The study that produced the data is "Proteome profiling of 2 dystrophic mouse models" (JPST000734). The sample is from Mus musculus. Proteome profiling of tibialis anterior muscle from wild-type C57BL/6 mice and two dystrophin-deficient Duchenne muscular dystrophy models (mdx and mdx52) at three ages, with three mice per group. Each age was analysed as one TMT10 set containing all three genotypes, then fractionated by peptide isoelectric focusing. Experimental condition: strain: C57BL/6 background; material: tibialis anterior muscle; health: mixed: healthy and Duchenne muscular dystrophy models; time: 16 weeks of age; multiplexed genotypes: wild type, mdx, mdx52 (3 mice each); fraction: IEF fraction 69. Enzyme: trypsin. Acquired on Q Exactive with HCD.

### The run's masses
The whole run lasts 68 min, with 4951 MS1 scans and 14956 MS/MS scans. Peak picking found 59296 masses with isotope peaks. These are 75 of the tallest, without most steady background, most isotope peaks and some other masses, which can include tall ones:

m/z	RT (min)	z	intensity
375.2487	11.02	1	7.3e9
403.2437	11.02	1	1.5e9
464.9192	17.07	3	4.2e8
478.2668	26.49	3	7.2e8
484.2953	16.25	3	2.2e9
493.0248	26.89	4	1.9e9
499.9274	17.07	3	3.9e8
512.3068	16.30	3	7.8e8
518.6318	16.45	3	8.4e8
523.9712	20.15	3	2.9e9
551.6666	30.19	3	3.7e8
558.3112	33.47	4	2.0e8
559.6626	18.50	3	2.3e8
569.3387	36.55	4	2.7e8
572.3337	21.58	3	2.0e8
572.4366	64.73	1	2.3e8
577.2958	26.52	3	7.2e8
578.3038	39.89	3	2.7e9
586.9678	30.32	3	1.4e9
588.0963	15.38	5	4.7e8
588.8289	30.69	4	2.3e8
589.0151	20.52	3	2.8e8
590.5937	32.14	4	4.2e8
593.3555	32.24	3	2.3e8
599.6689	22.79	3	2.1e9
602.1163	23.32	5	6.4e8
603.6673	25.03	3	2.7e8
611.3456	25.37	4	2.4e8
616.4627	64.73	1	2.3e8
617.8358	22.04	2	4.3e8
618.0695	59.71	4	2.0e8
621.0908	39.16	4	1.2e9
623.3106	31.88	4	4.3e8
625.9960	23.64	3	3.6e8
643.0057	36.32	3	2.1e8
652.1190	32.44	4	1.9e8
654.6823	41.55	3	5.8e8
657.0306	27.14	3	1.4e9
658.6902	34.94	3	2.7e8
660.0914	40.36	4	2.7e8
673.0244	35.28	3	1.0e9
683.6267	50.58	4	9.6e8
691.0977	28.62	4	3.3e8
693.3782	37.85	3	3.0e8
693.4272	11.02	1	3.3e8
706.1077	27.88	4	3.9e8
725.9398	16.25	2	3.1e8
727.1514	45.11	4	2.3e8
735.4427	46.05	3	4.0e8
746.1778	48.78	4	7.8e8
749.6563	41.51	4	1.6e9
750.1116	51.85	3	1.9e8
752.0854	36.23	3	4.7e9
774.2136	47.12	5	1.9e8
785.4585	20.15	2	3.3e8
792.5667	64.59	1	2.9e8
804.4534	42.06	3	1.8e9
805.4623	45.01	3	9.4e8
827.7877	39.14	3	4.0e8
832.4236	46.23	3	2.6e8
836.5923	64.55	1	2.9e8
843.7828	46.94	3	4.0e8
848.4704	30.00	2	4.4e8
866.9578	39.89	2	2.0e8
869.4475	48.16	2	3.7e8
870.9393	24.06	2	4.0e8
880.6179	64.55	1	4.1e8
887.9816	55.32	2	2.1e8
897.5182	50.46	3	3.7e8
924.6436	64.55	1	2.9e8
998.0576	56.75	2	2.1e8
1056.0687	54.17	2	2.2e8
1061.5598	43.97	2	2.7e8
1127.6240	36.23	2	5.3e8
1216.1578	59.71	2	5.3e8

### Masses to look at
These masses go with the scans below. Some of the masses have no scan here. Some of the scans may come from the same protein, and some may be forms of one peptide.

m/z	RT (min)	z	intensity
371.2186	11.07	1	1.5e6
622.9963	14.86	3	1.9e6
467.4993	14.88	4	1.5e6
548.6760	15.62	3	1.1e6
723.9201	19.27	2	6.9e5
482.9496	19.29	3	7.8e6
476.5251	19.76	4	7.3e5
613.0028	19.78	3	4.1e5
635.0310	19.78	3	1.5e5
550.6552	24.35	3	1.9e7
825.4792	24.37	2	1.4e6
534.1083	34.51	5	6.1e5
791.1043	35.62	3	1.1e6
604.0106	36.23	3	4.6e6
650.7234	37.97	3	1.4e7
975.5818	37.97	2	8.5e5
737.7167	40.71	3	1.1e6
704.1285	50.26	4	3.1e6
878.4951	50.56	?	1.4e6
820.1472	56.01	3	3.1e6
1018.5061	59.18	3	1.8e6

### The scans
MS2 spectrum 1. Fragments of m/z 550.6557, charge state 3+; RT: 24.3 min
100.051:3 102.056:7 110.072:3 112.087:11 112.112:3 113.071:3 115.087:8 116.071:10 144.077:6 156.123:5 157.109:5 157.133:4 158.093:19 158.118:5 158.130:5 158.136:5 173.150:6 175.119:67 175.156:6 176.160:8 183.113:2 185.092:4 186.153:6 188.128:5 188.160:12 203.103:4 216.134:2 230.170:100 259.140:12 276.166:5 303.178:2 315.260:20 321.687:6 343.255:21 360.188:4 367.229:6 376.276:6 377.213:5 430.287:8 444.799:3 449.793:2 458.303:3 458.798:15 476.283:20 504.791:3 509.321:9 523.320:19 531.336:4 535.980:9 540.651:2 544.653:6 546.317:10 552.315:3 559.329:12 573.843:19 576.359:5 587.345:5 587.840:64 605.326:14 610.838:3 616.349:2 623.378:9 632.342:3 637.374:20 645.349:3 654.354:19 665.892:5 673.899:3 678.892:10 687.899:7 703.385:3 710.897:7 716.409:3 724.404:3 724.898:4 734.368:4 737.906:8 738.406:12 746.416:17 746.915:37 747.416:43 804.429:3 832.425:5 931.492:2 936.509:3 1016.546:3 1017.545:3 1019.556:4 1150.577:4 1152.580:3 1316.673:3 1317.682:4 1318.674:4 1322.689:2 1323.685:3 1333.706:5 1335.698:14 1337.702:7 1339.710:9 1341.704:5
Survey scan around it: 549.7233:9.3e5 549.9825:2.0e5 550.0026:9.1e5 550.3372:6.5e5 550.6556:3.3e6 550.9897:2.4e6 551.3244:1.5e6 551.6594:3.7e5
Rank 1: [TMT6plex]-ISEK[TMT6plex]EEVTTR (99%)
Source protein: Lamin-B2 (Lmnb2, P21619)
Explained peaks: 102.056 Imm-E, 112.087 Imm-R-NH3, 157.109 y1-H2O, 158.093 y1-NH3, 175.119 y1, 185.092 internal TT-H2O, 203.103 internal TT, 230.170 tag ion, 259.140 y2-NH3, 276.166 y2, 315.260 a1, 343.255 b1, 360.188 y3-NH3, 377.213 y3, 430.287 b2, 449.793 b4-H2O++, 458.798 b4++, 476.283 y4, 523.320 b5++, 531.336 a3, 544.653 precursor-H2O+++, 546.317 y7++, 559.329 b3, 587.840 b6++, 605.326 y5, 610.838 y8++, 616.349 internal EK[TMT6plex]E, 637.374 b7++, 645.349 y9-H2O++, 654.354 y9++, 678.892 b8-H2O++, 687.899 b8++, 703.385 internal SEK[TMT6plex]E, 734.368 y6

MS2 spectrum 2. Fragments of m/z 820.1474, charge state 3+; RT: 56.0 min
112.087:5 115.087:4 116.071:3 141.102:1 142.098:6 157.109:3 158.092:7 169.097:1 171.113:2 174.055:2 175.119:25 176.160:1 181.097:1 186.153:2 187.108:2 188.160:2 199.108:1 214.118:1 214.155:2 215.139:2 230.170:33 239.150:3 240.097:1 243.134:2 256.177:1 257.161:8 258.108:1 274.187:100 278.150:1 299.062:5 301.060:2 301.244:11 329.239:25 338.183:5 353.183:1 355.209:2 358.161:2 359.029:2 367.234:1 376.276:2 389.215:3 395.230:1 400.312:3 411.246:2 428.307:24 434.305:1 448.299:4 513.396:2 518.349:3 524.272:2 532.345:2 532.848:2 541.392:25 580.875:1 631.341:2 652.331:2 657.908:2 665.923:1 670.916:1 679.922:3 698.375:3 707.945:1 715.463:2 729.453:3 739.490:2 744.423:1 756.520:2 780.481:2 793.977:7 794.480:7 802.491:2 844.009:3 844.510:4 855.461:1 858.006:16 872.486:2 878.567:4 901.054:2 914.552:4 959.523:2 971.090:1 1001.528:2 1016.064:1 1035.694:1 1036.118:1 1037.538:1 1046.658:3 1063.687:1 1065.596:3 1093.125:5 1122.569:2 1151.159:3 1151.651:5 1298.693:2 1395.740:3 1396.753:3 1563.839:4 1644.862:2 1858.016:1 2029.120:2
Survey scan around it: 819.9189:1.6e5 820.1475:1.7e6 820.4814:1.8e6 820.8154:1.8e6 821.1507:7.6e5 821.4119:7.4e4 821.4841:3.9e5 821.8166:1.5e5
Rank 1: [TMT6plex]-VVLPTRPAPPTVEQILEDVR (99%)
Source protein: UPF0449 protein C19orf25 homolog (Q9D7E4)
Explained peaks: 112.087 Imm-R-NH3, 141.102 internal PA-CO, 157.109 y1-H2O, 158.092 y1-NH3, 169.097 internal PA, 171.113 internal PT-CO, 175.119 y1, 181.097 internal PT-H2O, 199.108 internal PT, 215.139 internal LE-CO, 230.170 tag ion, 240.097 internal EQ-H2O, 243.134 internal LE, 256.177 y2-H2O, 257.161 y2-NH3, 258.108 internal EQ, 274.187 y2, 301.244 a1, 329.239 b1, 355.209 internal PTR, 358.161 internal LED, 389.215 y3, 395.230 internal PPTV, 400.312 a2, 428.307 b2, 448.299 b6++, 513.396 a3, 524.272 internal PPTVE, 532.345 b8++, 532.848 b8++ M+1, 541.392 b3, 580.875 b9++, 631.341 y5, 652.331 internal PPTVEQ, 670.916 b11-H2O++, 679.922 b11++, 698.375 y12++, 729.453 b12++, 739.490 b5, 744.423 y6, 793.977 b13++, 794.480 b13++ M+1, 855.461 y7-NH3, 858.006 b14++, 872.486 y7, 878.567 b6-NH3, 914.552 b15++, 959.523 y17++, 971.090 b16++, 1001.528 y8, 1016.064 y18++, 1035.694 a8, 1046.658 b8-NH3, 1063.687 b8, 1065.596 y19++, 1093.125 b18++, 1298.693 y11, 1395.740 y12, 1396.753 y12 M+1, 1563.839 y14

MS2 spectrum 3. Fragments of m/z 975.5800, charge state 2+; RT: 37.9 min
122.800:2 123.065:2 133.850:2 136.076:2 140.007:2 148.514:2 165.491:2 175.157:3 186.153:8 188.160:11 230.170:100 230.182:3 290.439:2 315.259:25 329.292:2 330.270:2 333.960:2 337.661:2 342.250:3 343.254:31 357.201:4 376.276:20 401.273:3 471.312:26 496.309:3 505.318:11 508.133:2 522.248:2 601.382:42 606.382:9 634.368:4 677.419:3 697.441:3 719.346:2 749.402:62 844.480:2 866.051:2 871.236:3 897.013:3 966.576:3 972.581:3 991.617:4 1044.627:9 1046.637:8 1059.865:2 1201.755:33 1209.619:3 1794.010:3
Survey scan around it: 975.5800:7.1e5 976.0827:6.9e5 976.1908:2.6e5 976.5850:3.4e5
Rank 1: [TMT6plex]-IQYDPIK[TMT6plex]EEK[TMT6plex] (99%)
Source protein: Intermembrane lipid transfer protein VPS13A (Vps13a, Q5H8C4)
Explained peaks: 136.076 Imm-Y, 230.170 tag ion, 315.259 a1, 343.254 b1, 376.276 y1, 471.312 b2, 505.318 y2, 601.382 y6++, 606.382 a3, 697.441 internal PIK[TMT6plex]E, 749.402 b4, 966.576 precursor-H2O++, 991.617 y4, 1201.755 y6

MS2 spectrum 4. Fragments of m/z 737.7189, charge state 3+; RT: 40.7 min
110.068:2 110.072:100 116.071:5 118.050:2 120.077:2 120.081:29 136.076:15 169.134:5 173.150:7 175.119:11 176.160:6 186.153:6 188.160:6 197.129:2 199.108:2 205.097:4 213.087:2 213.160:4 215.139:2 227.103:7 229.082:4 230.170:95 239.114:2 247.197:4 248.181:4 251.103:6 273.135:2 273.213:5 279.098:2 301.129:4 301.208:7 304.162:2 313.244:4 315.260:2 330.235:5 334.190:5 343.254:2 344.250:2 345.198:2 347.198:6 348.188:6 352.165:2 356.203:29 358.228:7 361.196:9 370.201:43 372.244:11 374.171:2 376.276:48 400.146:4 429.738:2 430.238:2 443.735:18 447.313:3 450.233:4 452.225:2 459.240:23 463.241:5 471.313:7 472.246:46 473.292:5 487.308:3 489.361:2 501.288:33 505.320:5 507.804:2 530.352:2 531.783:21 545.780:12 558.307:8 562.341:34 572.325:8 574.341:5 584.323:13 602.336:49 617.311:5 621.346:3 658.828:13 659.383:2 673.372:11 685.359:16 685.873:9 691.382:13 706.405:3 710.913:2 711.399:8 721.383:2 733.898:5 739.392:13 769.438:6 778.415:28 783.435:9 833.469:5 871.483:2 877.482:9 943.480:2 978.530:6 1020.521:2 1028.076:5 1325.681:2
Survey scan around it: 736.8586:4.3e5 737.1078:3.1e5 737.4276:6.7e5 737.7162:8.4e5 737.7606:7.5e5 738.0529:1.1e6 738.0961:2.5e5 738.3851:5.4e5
Rank 1: [TMT6plex]-AAETHFGFE[Methyl]TVSEGEK[TMT6plex] (90%)
Source protein: 2-methoxy-6-polyprenyl-1,4-benzoquinol methylase, mitochondrial (Coq5, Q9CXI0)
Explained peaks: 110.072 Imm-H, 120.081 Imm-F, 205.097 internal FG, 230.170 tag ion, 239.114 internal TH, 273.213 a1, 301.208 b1, 344.250 a2, 352.165 internal FGF, 361.196 b5-H2O++, 370.201 b5++, 372.244 b2, 376.276 y1, 430.238 y6-H2O++, 443.735 b6++, 463.241 b7-H2O++, 472.246 b7++, 473.292 a3, 487.308 y2-H2O, 501.288 b3, 505.320 y2, 545.780 b8++, 562.341 y3, 574.341 a4, 584.323 b4-H2O, 602.336 b4, 617.311 b9++, 658.828 b10-H2O++, 673.372 y4-H2O, 691.382 y4, 711.399 a5, 721.383 b5-H2O, 739.392 b5, 778.415 y5, 877.482 y6, 943.480 b7, 978.530 y7, 1325.681 y10

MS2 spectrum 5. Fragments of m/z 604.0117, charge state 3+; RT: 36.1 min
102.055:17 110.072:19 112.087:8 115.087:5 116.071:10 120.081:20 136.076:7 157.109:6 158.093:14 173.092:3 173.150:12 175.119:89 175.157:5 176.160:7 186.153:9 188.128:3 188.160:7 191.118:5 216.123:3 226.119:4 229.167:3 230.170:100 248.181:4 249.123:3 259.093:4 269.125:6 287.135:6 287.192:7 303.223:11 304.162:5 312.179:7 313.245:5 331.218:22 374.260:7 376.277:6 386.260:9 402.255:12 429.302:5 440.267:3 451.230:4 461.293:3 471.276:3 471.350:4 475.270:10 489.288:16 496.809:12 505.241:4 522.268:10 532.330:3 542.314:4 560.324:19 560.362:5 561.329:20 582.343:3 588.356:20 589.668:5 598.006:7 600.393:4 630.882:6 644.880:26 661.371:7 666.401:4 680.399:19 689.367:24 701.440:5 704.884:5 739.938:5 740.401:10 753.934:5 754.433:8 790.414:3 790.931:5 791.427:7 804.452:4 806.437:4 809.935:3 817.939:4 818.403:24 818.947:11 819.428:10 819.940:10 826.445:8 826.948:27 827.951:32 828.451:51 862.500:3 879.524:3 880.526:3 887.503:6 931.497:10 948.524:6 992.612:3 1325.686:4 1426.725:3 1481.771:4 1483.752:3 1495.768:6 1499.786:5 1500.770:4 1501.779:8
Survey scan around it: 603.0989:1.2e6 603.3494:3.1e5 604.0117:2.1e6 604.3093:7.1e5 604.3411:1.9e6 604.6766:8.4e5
Rank 1: [TMT6plex]-TASAEEIK[TMT6plex]AFER (99%)
Source protein: Phospholipase A-2-activating protein (Plaa, P27612)
Explained peaks: 102.055 Imm-E, 112.087 Imm-R-NH3, 120.081 Imm-F, 157.109 y1-H2O, 158.093 y1-NH3, 175.119 y1, 226.119 y3++, 230.170 tag ion, 259.093 internal EE, 287.135 y2-NH3, 303.223 a1, 304.162 y2, 331.218 b1, 374.260 a2, 402.255 b2, 429.302 internal K[TMT6plex]A, 440.267 y5++, 451.230 y3, 461.293 a3, 471.276 b3-H2O, 471.350 internal IK[TMT6plex], 489.288 b3, 496.809 y6++, 505.241 y4-NH3, 522.268 y4, 532.330 a4, 542.314 b4-H2O, 560.324 b4, 561.329 y7++, 598.006 precursor-H2O+++, 600.393 internal EIK[TMT6plex], 644.880 b8++, 661.371 y9++, 680.399 b9++, 689.367 b5, 704.884 y10++, 740.401 y11++, 753.934 b10++, 754.433 b10++ M+1, 790.414 a6, 809.935 b11-NH3++, 818.403 b6, 862.500 y5-NH3, 879.524 y5, 880.526 y5 M+1, 931.497 b7, 992.612 y6

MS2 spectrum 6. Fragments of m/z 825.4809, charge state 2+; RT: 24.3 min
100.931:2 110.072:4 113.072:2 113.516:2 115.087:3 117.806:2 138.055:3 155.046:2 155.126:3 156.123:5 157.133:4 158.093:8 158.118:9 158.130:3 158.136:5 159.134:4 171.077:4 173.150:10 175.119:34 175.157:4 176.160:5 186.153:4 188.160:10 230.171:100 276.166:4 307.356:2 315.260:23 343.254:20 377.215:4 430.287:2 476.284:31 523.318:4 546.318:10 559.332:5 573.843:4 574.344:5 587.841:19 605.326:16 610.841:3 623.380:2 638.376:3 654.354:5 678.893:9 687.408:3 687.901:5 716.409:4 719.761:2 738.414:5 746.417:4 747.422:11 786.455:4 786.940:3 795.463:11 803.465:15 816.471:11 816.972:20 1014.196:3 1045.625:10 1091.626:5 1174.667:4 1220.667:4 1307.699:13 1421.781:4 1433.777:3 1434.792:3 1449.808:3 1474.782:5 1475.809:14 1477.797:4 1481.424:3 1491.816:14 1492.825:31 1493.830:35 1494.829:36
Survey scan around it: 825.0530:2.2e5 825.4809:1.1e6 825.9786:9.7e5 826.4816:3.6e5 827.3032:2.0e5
Same neutral mass as scan 1, in a different charge state and at about the same time. Recurring here: that scan's y1, y2, y3, y4, y5, y7++, y8++ and y9++.
Rank 1: [TMT6plex]-ISEK[TMT6plex]EEVTTR (99%)
Source protein: Lamin-B2 (Lmnb2, P21619)
Explained peaks: 158.093 y1-NH3, 175.119 y1, 230.171 tag ion, 276.166 y2, 315.260 a1, 343.254 b1, 377.215 y3, 430.287 b2, 476.284 y4, 523.318 b5++, 546.318 y7++, 559.332 b3, 574.344 internal SEK[TMT6plex], 587.841 b6++, 605.326 y5, 610.841 y8++, 654.354 y9++, 678.893 b8-H2O++, 687.901 b8++, 738.414 b9++, 816.471 precursor-H2O++, 816.972 precursor-NH3++, 1045.625 b5, 1091.626 y7, 1174.667 b6, 1220.667 y8, 1307.699 y9

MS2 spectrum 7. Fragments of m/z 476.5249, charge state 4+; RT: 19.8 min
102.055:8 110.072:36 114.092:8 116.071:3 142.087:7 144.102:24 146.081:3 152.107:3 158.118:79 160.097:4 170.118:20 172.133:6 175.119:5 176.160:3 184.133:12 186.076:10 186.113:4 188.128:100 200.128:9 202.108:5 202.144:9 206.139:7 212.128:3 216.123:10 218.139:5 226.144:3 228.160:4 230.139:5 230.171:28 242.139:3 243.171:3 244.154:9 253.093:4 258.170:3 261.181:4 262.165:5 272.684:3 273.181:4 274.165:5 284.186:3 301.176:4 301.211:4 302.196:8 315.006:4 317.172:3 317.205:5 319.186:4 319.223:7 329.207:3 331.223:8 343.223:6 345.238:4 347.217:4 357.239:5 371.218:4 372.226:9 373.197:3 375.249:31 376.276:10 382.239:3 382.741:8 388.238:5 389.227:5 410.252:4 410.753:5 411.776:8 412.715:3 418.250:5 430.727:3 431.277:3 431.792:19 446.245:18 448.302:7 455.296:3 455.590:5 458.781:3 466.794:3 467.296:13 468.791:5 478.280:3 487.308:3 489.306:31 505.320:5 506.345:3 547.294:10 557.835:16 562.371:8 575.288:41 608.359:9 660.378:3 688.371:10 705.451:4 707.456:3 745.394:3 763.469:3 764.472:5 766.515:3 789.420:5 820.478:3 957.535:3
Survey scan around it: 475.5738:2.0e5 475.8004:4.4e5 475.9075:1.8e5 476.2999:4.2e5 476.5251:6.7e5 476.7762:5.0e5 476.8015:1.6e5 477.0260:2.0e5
Rank 1: [TMT6plex]-SEEITHDK[TMT6plex]EK[TMT6plex] (99%)
Source protein: E3 ubiquitin-protein ligase UBR1 (Ubr1, O70481)
Explained peaks: 102.055 Imm-E, 110.072 Imm-H, 230.171 tag ion, 244.154 y2-H2O++, 317.205 b1, 372.226 y5+++, 376.276 y1, 418.250 a2, 431.792 y3++, 446.245 b2, 487.308 y2-H2O, 489.306 y4++, 505.320 y2, 547.294 a3, 557.835 y5++, 575.288 b3, 608.359 y6++, 660.378 a4, 688.371 b4, 789.420 b5

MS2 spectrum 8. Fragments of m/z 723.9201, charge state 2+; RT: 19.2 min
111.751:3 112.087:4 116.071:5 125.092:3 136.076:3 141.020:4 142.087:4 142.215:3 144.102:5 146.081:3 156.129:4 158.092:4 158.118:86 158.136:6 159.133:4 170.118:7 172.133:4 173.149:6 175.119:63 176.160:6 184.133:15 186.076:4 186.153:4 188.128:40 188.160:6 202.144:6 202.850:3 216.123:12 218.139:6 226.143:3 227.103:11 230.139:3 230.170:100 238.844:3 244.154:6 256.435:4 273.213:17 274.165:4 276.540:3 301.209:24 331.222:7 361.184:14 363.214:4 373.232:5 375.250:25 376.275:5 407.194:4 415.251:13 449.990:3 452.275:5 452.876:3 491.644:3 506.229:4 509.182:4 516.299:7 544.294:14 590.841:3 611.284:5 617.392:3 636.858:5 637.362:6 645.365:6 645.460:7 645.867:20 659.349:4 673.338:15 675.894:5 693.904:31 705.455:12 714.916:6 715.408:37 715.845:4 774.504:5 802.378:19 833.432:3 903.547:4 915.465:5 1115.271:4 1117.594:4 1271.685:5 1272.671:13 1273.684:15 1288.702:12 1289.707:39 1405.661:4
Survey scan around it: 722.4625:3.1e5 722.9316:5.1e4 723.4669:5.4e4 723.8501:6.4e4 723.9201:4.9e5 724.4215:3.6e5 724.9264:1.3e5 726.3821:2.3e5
Rank 1: [TMT6plex]-ANEEELK[TMT6plex]R (99%)
Source protein: 26S proteasome non-ATPase regulatory subunit 6 (Psmd6, Q99JI4)
Explained peaks: 112.087 Imm-R-NH3, 158.092 y1-NH3, 175.119 y1, 230.170 tag ion, 273.213 a1, 301.209 b1, 415.251 b2, 452.275 y5++, 516.299 a3, 544.294 b3, 636.858 b7++, 637.362 b7++ M+1, 645.460 y3, 673.338 b4, 714.916 precursor-H2O++, 715.408 precursor-NH3++, 774.504 y4, 802.378 b5, 903.547 y5, 915.465 b6

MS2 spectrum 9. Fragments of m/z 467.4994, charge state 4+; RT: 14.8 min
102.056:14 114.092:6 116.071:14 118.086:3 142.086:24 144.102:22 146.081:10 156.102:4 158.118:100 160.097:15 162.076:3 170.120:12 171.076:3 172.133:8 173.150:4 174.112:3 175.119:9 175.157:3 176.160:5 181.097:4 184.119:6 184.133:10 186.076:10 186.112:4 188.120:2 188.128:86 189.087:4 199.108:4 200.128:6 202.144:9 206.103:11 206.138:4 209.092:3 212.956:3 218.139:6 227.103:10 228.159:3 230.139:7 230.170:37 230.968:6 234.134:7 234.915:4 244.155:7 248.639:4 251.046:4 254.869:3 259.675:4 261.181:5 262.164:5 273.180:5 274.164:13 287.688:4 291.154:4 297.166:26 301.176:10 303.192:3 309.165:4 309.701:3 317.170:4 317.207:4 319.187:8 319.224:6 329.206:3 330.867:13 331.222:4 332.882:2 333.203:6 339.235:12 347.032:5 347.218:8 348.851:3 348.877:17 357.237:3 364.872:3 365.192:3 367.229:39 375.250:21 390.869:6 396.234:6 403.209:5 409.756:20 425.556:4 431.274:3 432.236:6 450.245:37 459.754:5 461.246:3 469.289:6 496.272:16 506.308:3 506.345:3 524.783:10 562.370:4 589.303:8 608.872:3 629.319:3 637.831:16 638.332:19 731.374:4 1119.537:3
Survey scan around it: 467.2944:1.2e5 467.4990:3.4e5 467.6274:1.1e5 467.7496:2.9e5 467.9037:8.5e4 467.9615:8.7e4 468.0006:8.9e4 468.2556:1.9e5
Rank 1: [TMT6plex]-HEPPEDDK[TMT6plex]ASQR (99%)
Source protein: Calsequestrin-1 (Casq1, O09165)
Explained peaks: 102.056 Imm-E, 175.119 y1, 184.119 b1++, 230.170 tag ion, 248.639 b2++, 297.166 b3++, 339.235 a1, 367.229 b1, 409.756 y5++, 425.556 y9+++, 461.246 y4, 496.272 b2, 524.783 y7++, 589.303 y8++, 629.319 y9-NH3++, 637.831 y9++, 638.332 y9++ M+1

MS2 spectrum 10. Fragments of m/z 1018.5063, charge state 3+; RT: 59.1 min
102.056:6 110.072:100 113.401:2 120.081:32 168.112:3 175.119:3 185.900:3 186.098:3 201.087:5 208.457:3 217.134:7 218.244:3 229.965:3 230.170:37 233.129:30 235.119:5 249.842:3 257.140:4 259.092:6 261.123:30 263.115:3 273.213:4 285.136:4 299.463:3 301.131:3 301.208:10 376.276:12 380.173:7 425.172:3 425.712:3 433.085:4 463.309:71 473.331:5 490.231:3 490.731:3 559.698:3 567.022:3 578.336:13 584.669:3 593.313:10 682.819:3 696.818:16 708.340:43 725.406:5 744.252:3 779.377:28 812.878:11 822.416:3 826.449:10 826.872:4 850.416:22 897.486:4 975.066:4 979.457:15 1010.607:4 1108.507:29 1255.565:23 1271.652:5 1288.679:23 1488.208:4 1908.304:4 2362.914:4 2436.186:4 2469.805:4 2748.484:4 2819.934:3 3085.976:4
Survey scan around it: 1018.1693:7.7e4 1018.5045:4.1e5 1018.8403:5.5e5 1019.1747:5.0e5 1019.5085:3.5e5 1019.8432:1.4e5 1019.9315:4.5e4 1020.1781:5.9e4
Rank 1: [TMT6plex]-AYEDAAEEFHPYIPFFATFDSK[TMT6plex] (99%)
Source protein: Calsequestrin-1 (Casq1, O09165)
Explained peaks: 102.056 Imm-E, 110.072 Imm-H, 120.081 Imm-F, 201.087 internal AE, 230.170 tag ion, 233.129 internal PY-CO, 235.119 internal HP, 257.140 internal FH-CO, 259.092 internal EE, 261.123 internal PY, 273.213 a1, 285.136 internal FH, 301.208 b1, 376.276 y1, 463.309 y2, 578.336 y3, 593.313 b3, 696.818 b10++, 708.340 b4, 725.406 y4, 779.377 b5, 822.416 a6, 826.449 y5, 826.872 b12++, 850.416 b6, 897.486 y6, 979.457 b7, 1108.507 b8, 1255.565 b9, 1271.652 y9-NH3, 1288.679 y9

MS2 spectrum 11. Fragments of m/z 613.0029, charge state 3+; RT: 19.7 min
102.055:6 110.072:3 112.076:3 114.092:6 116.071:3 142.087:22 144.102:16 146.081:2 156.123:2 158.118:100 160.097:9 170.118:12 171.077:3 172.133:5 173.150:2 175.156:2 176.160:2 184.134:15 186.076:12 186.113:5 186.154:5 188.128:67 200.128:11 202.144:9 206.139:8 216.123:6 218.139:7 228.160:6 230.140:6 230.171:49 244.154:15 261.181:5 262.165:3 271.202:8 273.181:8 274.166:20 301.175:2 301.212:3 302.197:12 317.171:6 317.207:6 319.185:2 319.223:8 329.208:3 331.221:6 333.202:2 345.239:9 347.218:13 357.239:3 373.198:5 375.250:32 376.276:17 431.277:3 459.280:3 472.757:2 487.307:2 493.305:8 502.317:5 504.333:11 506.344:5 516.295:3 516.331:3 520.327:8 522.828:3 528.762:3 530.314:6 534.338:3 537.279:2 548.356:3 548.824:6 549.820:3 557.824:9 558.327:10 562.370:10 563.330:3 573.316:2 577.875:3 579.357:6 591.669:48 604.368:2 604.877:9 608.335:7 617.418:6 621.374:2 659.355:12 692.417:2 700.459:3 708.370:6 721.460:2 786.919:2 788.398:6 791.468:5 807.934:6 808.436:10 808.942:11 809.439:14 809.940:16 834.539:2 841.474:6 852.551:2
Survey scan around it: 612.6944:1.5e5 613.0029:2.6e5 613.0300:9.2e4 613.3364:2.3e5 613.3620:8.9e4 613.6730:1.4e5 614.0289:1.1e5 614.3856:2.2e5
Rank 1: [TMT6plex]-TQAEEREM[Oxidation]IQK[TMT6plex] (90%)
Source protein: AP-1 complex subunit gamma-1 (Ap1g1, P22892)
Explained peaks: 102.055 Imm-E, 230.171 tag ion, 244.154 y2-NH3++, 331.221 b1, 376.276 y1, 431.277 a2, 459.280 b2, 472.757 b6++, 487.307 y2-NH3, 502.317 a3, 504.333 y2, 516.295 y6-H2O++, 528.762 b7-NH3++, 530.314 b3, 537.279 b7++, 591.669 precursor-CH4SO+++, 617.418 y3, 659.355 b4, 700.459 y4-CH4SO, 788.398 b5

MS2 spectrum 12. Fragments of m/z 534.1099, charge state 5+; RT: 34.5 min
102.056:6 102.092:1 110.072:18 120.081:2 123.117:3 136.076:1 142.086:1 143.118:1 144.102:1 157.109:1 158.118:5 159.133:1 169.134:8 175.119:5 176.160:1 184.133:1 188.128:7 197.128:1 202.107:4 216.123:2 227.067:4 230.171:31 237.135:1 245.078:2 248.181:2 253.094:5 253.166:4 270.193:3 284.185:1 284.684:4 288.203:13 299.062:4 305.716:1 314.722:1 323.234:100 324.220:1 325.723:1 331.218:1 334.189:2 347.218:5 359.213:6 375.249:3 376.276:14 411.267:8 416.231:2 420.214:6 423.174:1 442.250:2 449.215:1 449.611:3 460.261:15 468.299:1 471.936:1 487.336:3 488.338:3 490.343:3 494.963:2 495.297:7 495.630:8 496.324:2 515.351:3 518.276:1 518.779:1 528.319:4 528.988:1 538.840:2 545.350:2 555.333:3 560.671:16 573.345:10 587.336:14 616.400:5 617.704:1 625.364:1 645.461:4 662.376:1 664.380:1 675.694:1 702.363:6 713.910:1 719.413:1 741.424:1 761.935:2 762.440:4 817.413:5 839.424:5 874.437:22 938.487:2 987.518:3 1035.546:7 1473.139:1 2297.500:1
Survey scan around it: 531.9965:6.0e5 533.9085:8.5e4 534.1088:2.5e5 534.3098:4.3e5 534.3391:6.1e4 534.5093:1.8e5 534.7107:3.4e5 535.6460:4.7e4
Rank 1: [TMT6plex]-ETLEDGLPVHDGK[TMT6plex]GDIRK[TMT6plex] (99%)
Source protein: Heme oxygenase 2 (Hmox2, O70252)
Explained peaks: 102.056 Imm-E, 110.072 Imm-H, 169.134 internal PV-CO, 197.128 internal PV, 227.067 internal ED-H2O, 230.171 tag ion, 237.135 internal VH, 245.078 internal ED, 253.094 internal HD, 270.193 internal IR, 314.722 y3-NH3++, 323.234 y3++, 331.218 a1, 334.189 internal PVH, 359.213 b1, 376.276 y1, 411.267 y7+++, 442.250 b2-H2O, 449.215 internal PVHD, 449.611 y8+++, 460.261 b2, 495.297 y9+++, 495.630 y9+++ M+1, 515.351 y2-NH3, 528.319 y10+++, 545.350 a3, 555.333 b3-H2O, 560.671 y11+++, 573.345 b3, 587.336 internal DGK[TMT6plex]G, 616.400 y7++, 645.461 y3, 817.413 b5, 874.437 b6, 987.518 b7

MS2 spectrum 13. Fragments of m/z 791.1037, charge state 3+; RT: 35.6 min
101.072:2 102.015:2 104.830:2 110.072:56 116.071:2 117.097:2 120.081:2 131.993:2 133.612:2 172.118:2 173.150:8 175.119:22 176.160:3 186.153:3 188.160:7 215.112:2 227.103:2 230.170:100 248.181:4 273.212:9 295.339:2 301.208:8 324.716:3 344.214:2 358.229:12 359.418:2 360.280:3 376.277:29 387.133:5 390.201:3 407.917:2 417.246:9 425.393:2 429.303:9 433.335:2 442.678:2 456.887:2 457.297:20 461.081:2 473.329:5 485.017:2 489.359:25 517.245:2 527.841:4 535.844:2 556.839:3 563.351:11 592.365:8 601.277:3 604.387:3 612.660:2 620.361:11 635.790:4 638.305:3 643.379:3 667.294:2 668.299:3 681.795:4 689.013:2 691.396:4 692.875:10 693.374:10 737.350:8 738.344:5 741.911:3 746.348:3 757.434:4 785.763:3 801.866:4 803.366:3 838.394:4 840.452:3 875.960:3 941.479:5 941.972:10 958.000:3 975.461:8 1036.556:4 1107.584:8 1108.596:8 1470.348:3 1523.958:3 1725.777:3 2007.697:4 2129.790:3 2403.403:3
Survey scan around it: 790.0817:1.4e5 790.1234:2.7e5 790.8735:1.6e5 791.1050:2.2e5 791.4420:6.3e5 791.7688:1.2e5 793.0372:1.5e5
Rank 1: [TMT6plex]-AGVYATC[Carbamidomethyl]QEAK[TMT6plex]EDIK[TMT6plex] isolated at M+1 (98%)
Source protein: E3 ubiquitin-protein ligase UBR1 (Ubr1, O70481)
Explained peaks: 101.072 Imm-Q, 230.170 tag ion, 273.212 a1, 301.208 b1, 358.229 b2, 376.277 y1, 429.303 a3, 457.297 b3, 489.359 y2, 592.365 a4, 604.387 y3, 620.361 b4, 691.396 b5, 840.452 y10++, 941.479 b13++, 941.972 b13++ M+1

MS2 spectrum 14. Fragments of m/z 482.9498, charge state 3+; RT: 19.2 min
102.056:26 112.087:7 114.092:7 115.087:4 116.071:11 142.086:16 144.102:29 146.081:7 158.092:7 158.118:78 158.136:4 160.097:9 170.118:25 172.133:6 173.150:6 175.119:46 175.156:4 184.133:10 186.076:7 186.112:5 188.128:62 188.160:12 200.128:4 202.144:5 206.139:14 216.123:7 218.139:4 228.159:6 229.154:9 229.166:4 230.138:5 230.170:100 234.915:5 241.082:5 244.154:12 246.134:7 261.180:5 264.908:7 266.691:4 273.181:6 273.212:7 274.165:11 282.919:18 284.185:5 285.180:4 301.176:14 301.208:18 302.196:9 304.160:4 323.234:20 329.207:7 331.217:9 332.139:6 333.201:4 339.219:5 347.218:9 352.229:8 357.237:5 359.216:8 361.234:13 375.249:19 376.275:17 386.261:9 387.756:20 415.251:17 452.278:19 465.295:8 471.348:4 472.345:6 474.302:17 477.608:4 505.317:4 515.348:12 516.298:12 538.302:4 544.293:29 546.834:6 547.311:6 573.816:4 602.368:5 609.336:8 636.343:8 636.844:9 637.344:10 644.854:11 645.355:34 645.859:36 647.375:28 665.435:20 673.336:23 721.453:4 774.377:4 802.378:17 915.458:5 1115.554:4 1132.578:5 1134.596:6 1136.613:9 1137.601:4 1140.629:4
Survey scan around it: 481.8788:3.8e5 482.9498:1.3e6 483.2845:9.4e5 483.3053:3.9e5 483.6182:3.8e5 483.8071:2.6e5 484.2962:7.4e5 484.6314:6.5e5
Same neutral mass as scan 8, at another charge and at about the same time. The peaks in common include scan 8's b1, b2, b3, b4, b5, b6, y1 and y5++.
Rank 1: [TMT6plex]-ANEEELK[TMT6plex]R (99%)
Source protein: 26S proteasome non-ATPase regulatory subunit 6 (Psmd6, Q99JI4)
Explained peaks: 102.056 Imm-E, 112.087 Imm-R-NH3, 158.092 y1-NH3, 175.119 y1, 230.170 tag ion, 266.691 y2++, 273.212 a1, 301.208 b1, 323.234 y3++, 387.756 y4++, 415.251 b2, 452.278 y5++, 515.348 y2-NH3, 516.298 a3, 544.293 b3, 573.816 y7++, 673.336 b4, 802.378 b5, 915.458 b6

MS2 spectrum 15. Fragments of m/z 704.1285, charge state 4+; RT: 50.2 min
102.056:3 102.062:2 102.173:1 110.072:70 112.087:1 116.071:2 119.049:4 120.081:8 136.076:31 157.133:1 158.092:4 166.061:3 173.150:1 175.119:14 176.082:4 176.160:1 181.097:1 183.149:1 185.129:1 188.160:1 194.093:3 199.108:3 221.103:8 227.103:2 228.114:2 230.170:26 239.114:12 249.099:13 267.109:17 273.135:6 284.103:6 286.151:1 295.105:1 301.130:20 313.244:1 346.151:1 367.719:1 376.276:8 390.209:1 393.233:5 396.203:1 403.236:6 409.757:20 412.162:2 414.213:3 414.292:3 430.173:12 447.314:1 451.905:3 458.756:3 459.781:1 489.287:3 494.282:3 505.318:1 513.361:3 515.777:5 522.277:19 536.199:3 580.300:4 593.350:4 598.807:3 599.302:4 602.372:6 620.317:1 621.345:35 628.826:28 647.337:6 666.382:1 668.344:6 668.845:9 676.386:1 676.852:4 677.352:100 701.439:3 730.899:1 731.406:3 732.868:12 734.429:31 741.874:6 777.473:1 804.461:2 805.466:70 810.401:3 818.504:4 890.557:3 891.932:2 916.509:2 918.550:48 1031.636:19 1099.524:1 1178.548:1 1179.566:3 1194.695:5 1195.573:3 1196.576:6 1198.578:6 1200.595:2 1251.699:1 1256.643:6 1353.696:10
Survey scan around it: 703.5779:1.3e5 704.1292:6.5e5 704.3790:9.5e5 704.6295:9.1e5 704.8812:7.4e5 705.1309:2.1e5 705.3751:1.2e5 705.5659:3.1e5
Rank 1: [TMT6plex]-YEVLALLYHEPPED[Dehydrated]DK[TMT6plex]ASQR (75%) or [TMT6plex]-YEVLALLYHEPPEDD[Dehydrated]K[TMT6plex]ASQR (10%)
Source protein: Calsequestrin-1 (Casq1, O09165)
Explained peaks, assuming the first: 102.056 Imm-E, 110.072 Imm-H, 112.087 Imm-R-NH3, 136.076 Imm-Y, 157.133 internal LA-CO, 158.092 y1-NH3, 175.119 y1, 185.129 internal LA, 199.108 internal EP-CO, 227.103 internal EP, 230.170 tag ion, 239.114 internal HE-CO, 249.099 internal HE-H2O, 267.109 internal HE, 273.135 internal YH-CO, 286.151 y2-NH3, 301.130 internal YH, 390.209 y3, 393.233 b1, 409.757 y5++, 412.162 internal YHE-H2O, 414.213 internal LYH, 430.173 internal YHE, 451.905 y10+++, 458.756 y6-NH3++, 494.282 a2, 515.777 y7++, 522.277 b2, 536.199 internal PPED[Dehydrated]D, 580.300 y8++, 593.350 a3, 620.317 y9-NH3++, 621.345 b3, 628.826 y9++, 666.382 b9++, 668.344 y10-H2O++, 668.845 y10-NH3++, 677.352 y10++, 730.899 b10++, 732.868 y11-H2O++, 734.429 b4, 741.874 y11++, 777.473 a5, 805.466 b5, 810.401 y12++, 818.504 y5, 890.557 a6, 891.932 y13++, 916.509 y6-NH3, 918.550 b6, 1031.636 b7, 1194.695 b8, 1256.643 y9, 1353.696 y10

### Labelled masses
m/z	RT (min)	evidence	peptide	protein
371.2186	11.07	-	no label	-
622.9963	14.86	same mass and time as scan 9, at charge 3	[TMT6plex]-HEPPEDDK[TMT6plex]ASQR	Casq1
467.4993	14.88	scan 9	[TMT6plex]-HEPPEDDK[TMT6plex]ASQR	Casq1
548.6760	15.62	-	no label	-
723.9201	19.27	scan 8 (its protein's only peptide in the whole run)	[TMT6plex]-ANEEELK[TMT6plex]R	Psmd6 (rests on one peptide)
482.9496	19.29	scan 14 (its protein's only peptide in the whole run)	[TMT6plex]-ANEEELK[TMT6plex]R	Psmd6 (rests on one peptide)
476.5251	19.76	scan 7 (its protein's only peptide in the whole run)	[TMT6plex]-SEEITHDK[TMT6plex]EK[TMT6plex]	Ubr1 (rests on one peptide)
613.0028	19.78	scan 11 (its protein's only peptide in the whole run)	[TMT6plex]-TQAEEREM[Oxidation]IQK[TMT6plex]	Ap1g1 (rests on one peptide)
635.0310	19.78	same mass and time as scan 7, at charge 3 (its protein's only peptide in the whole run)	[TMT6plex]-SEEITHDK[TMT6plex]EK[TMT6plex]	Ubr1 (rests on one peptide)
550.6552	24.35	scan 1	[TMT6plex]-ISEK[TMT6plex]EEVTTR	Lmnb2
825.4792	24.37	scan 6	[TMT6plex]-ISEK[TMT6plex]EEVTTR	Lmnb2
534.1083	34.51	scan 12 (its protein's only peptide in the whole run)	[TMT6plex]-ETLEDGLPVHDGK[TMT6plex]GDIRK[TMT6plex]	Hmox2 (rests on one peptide)
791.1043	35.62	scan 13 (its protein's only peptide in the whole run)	[TMT6plex]-AGVYATC[Carbamidomethyl]QEAK[TMT6plex]EDIK[TMT6plex] isolated at M+1	Ubr1 (rests on one peptide)
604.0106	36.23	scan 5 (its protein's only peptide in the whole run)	[TMT6plex]-TASAEEIK[TMT6plex]AFER	Plaa (rests on one peptide)
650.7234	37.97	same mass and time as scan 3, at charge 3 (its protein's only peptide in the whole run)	[TMT6plex]-IQYDPIK[TMT6plex]EEK[TMT6plex]	Vps13a (rests on one peptide)
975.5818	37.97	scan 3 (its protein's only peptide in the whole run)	[TMT6plex]-IQYDPIK[TMT6plex]EEK[TMT6plex]	Vps13a (rests on one peptide)
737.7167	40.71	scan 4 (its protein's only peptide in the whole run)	[TMT6plex]-AAETHFGFE[Methyl]TVSEGEK[TMT6plex]	Coq5 (rests on one peptide)
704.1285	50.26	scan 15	[TMT6plex]-YEVLALLYHEPPED[Dehydrated]DK[TMT6plex]ASQR (site uncertain)	Casq1
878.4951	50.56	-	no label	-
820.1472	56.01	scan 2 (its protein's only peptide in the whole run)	[TMT6plex]-VVLPTRPAPPTVEQILEDVR	UPF0449 protein C19orf25 homolog (Q9D7E4) (rests on one peptide)
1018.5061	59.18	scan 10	[TMT6plex]-AYEDAAEEFHPYIPFFATFDSK[TMT6plex]	Casq1

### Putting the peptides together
- Scans 7 and 13: 2 peptides of E3 ubiquitin-protein ligase UBR1 (Ubr1, O70481). These scans cover residues 273-287 and 1010-1019 of its 1757 residues.
- Scans 9, 10 and 15: 3 peptides of Calsequestrin-1 (Casq1, O09165). These scans cover residues 64-83 and 196-217 of its 405 residues.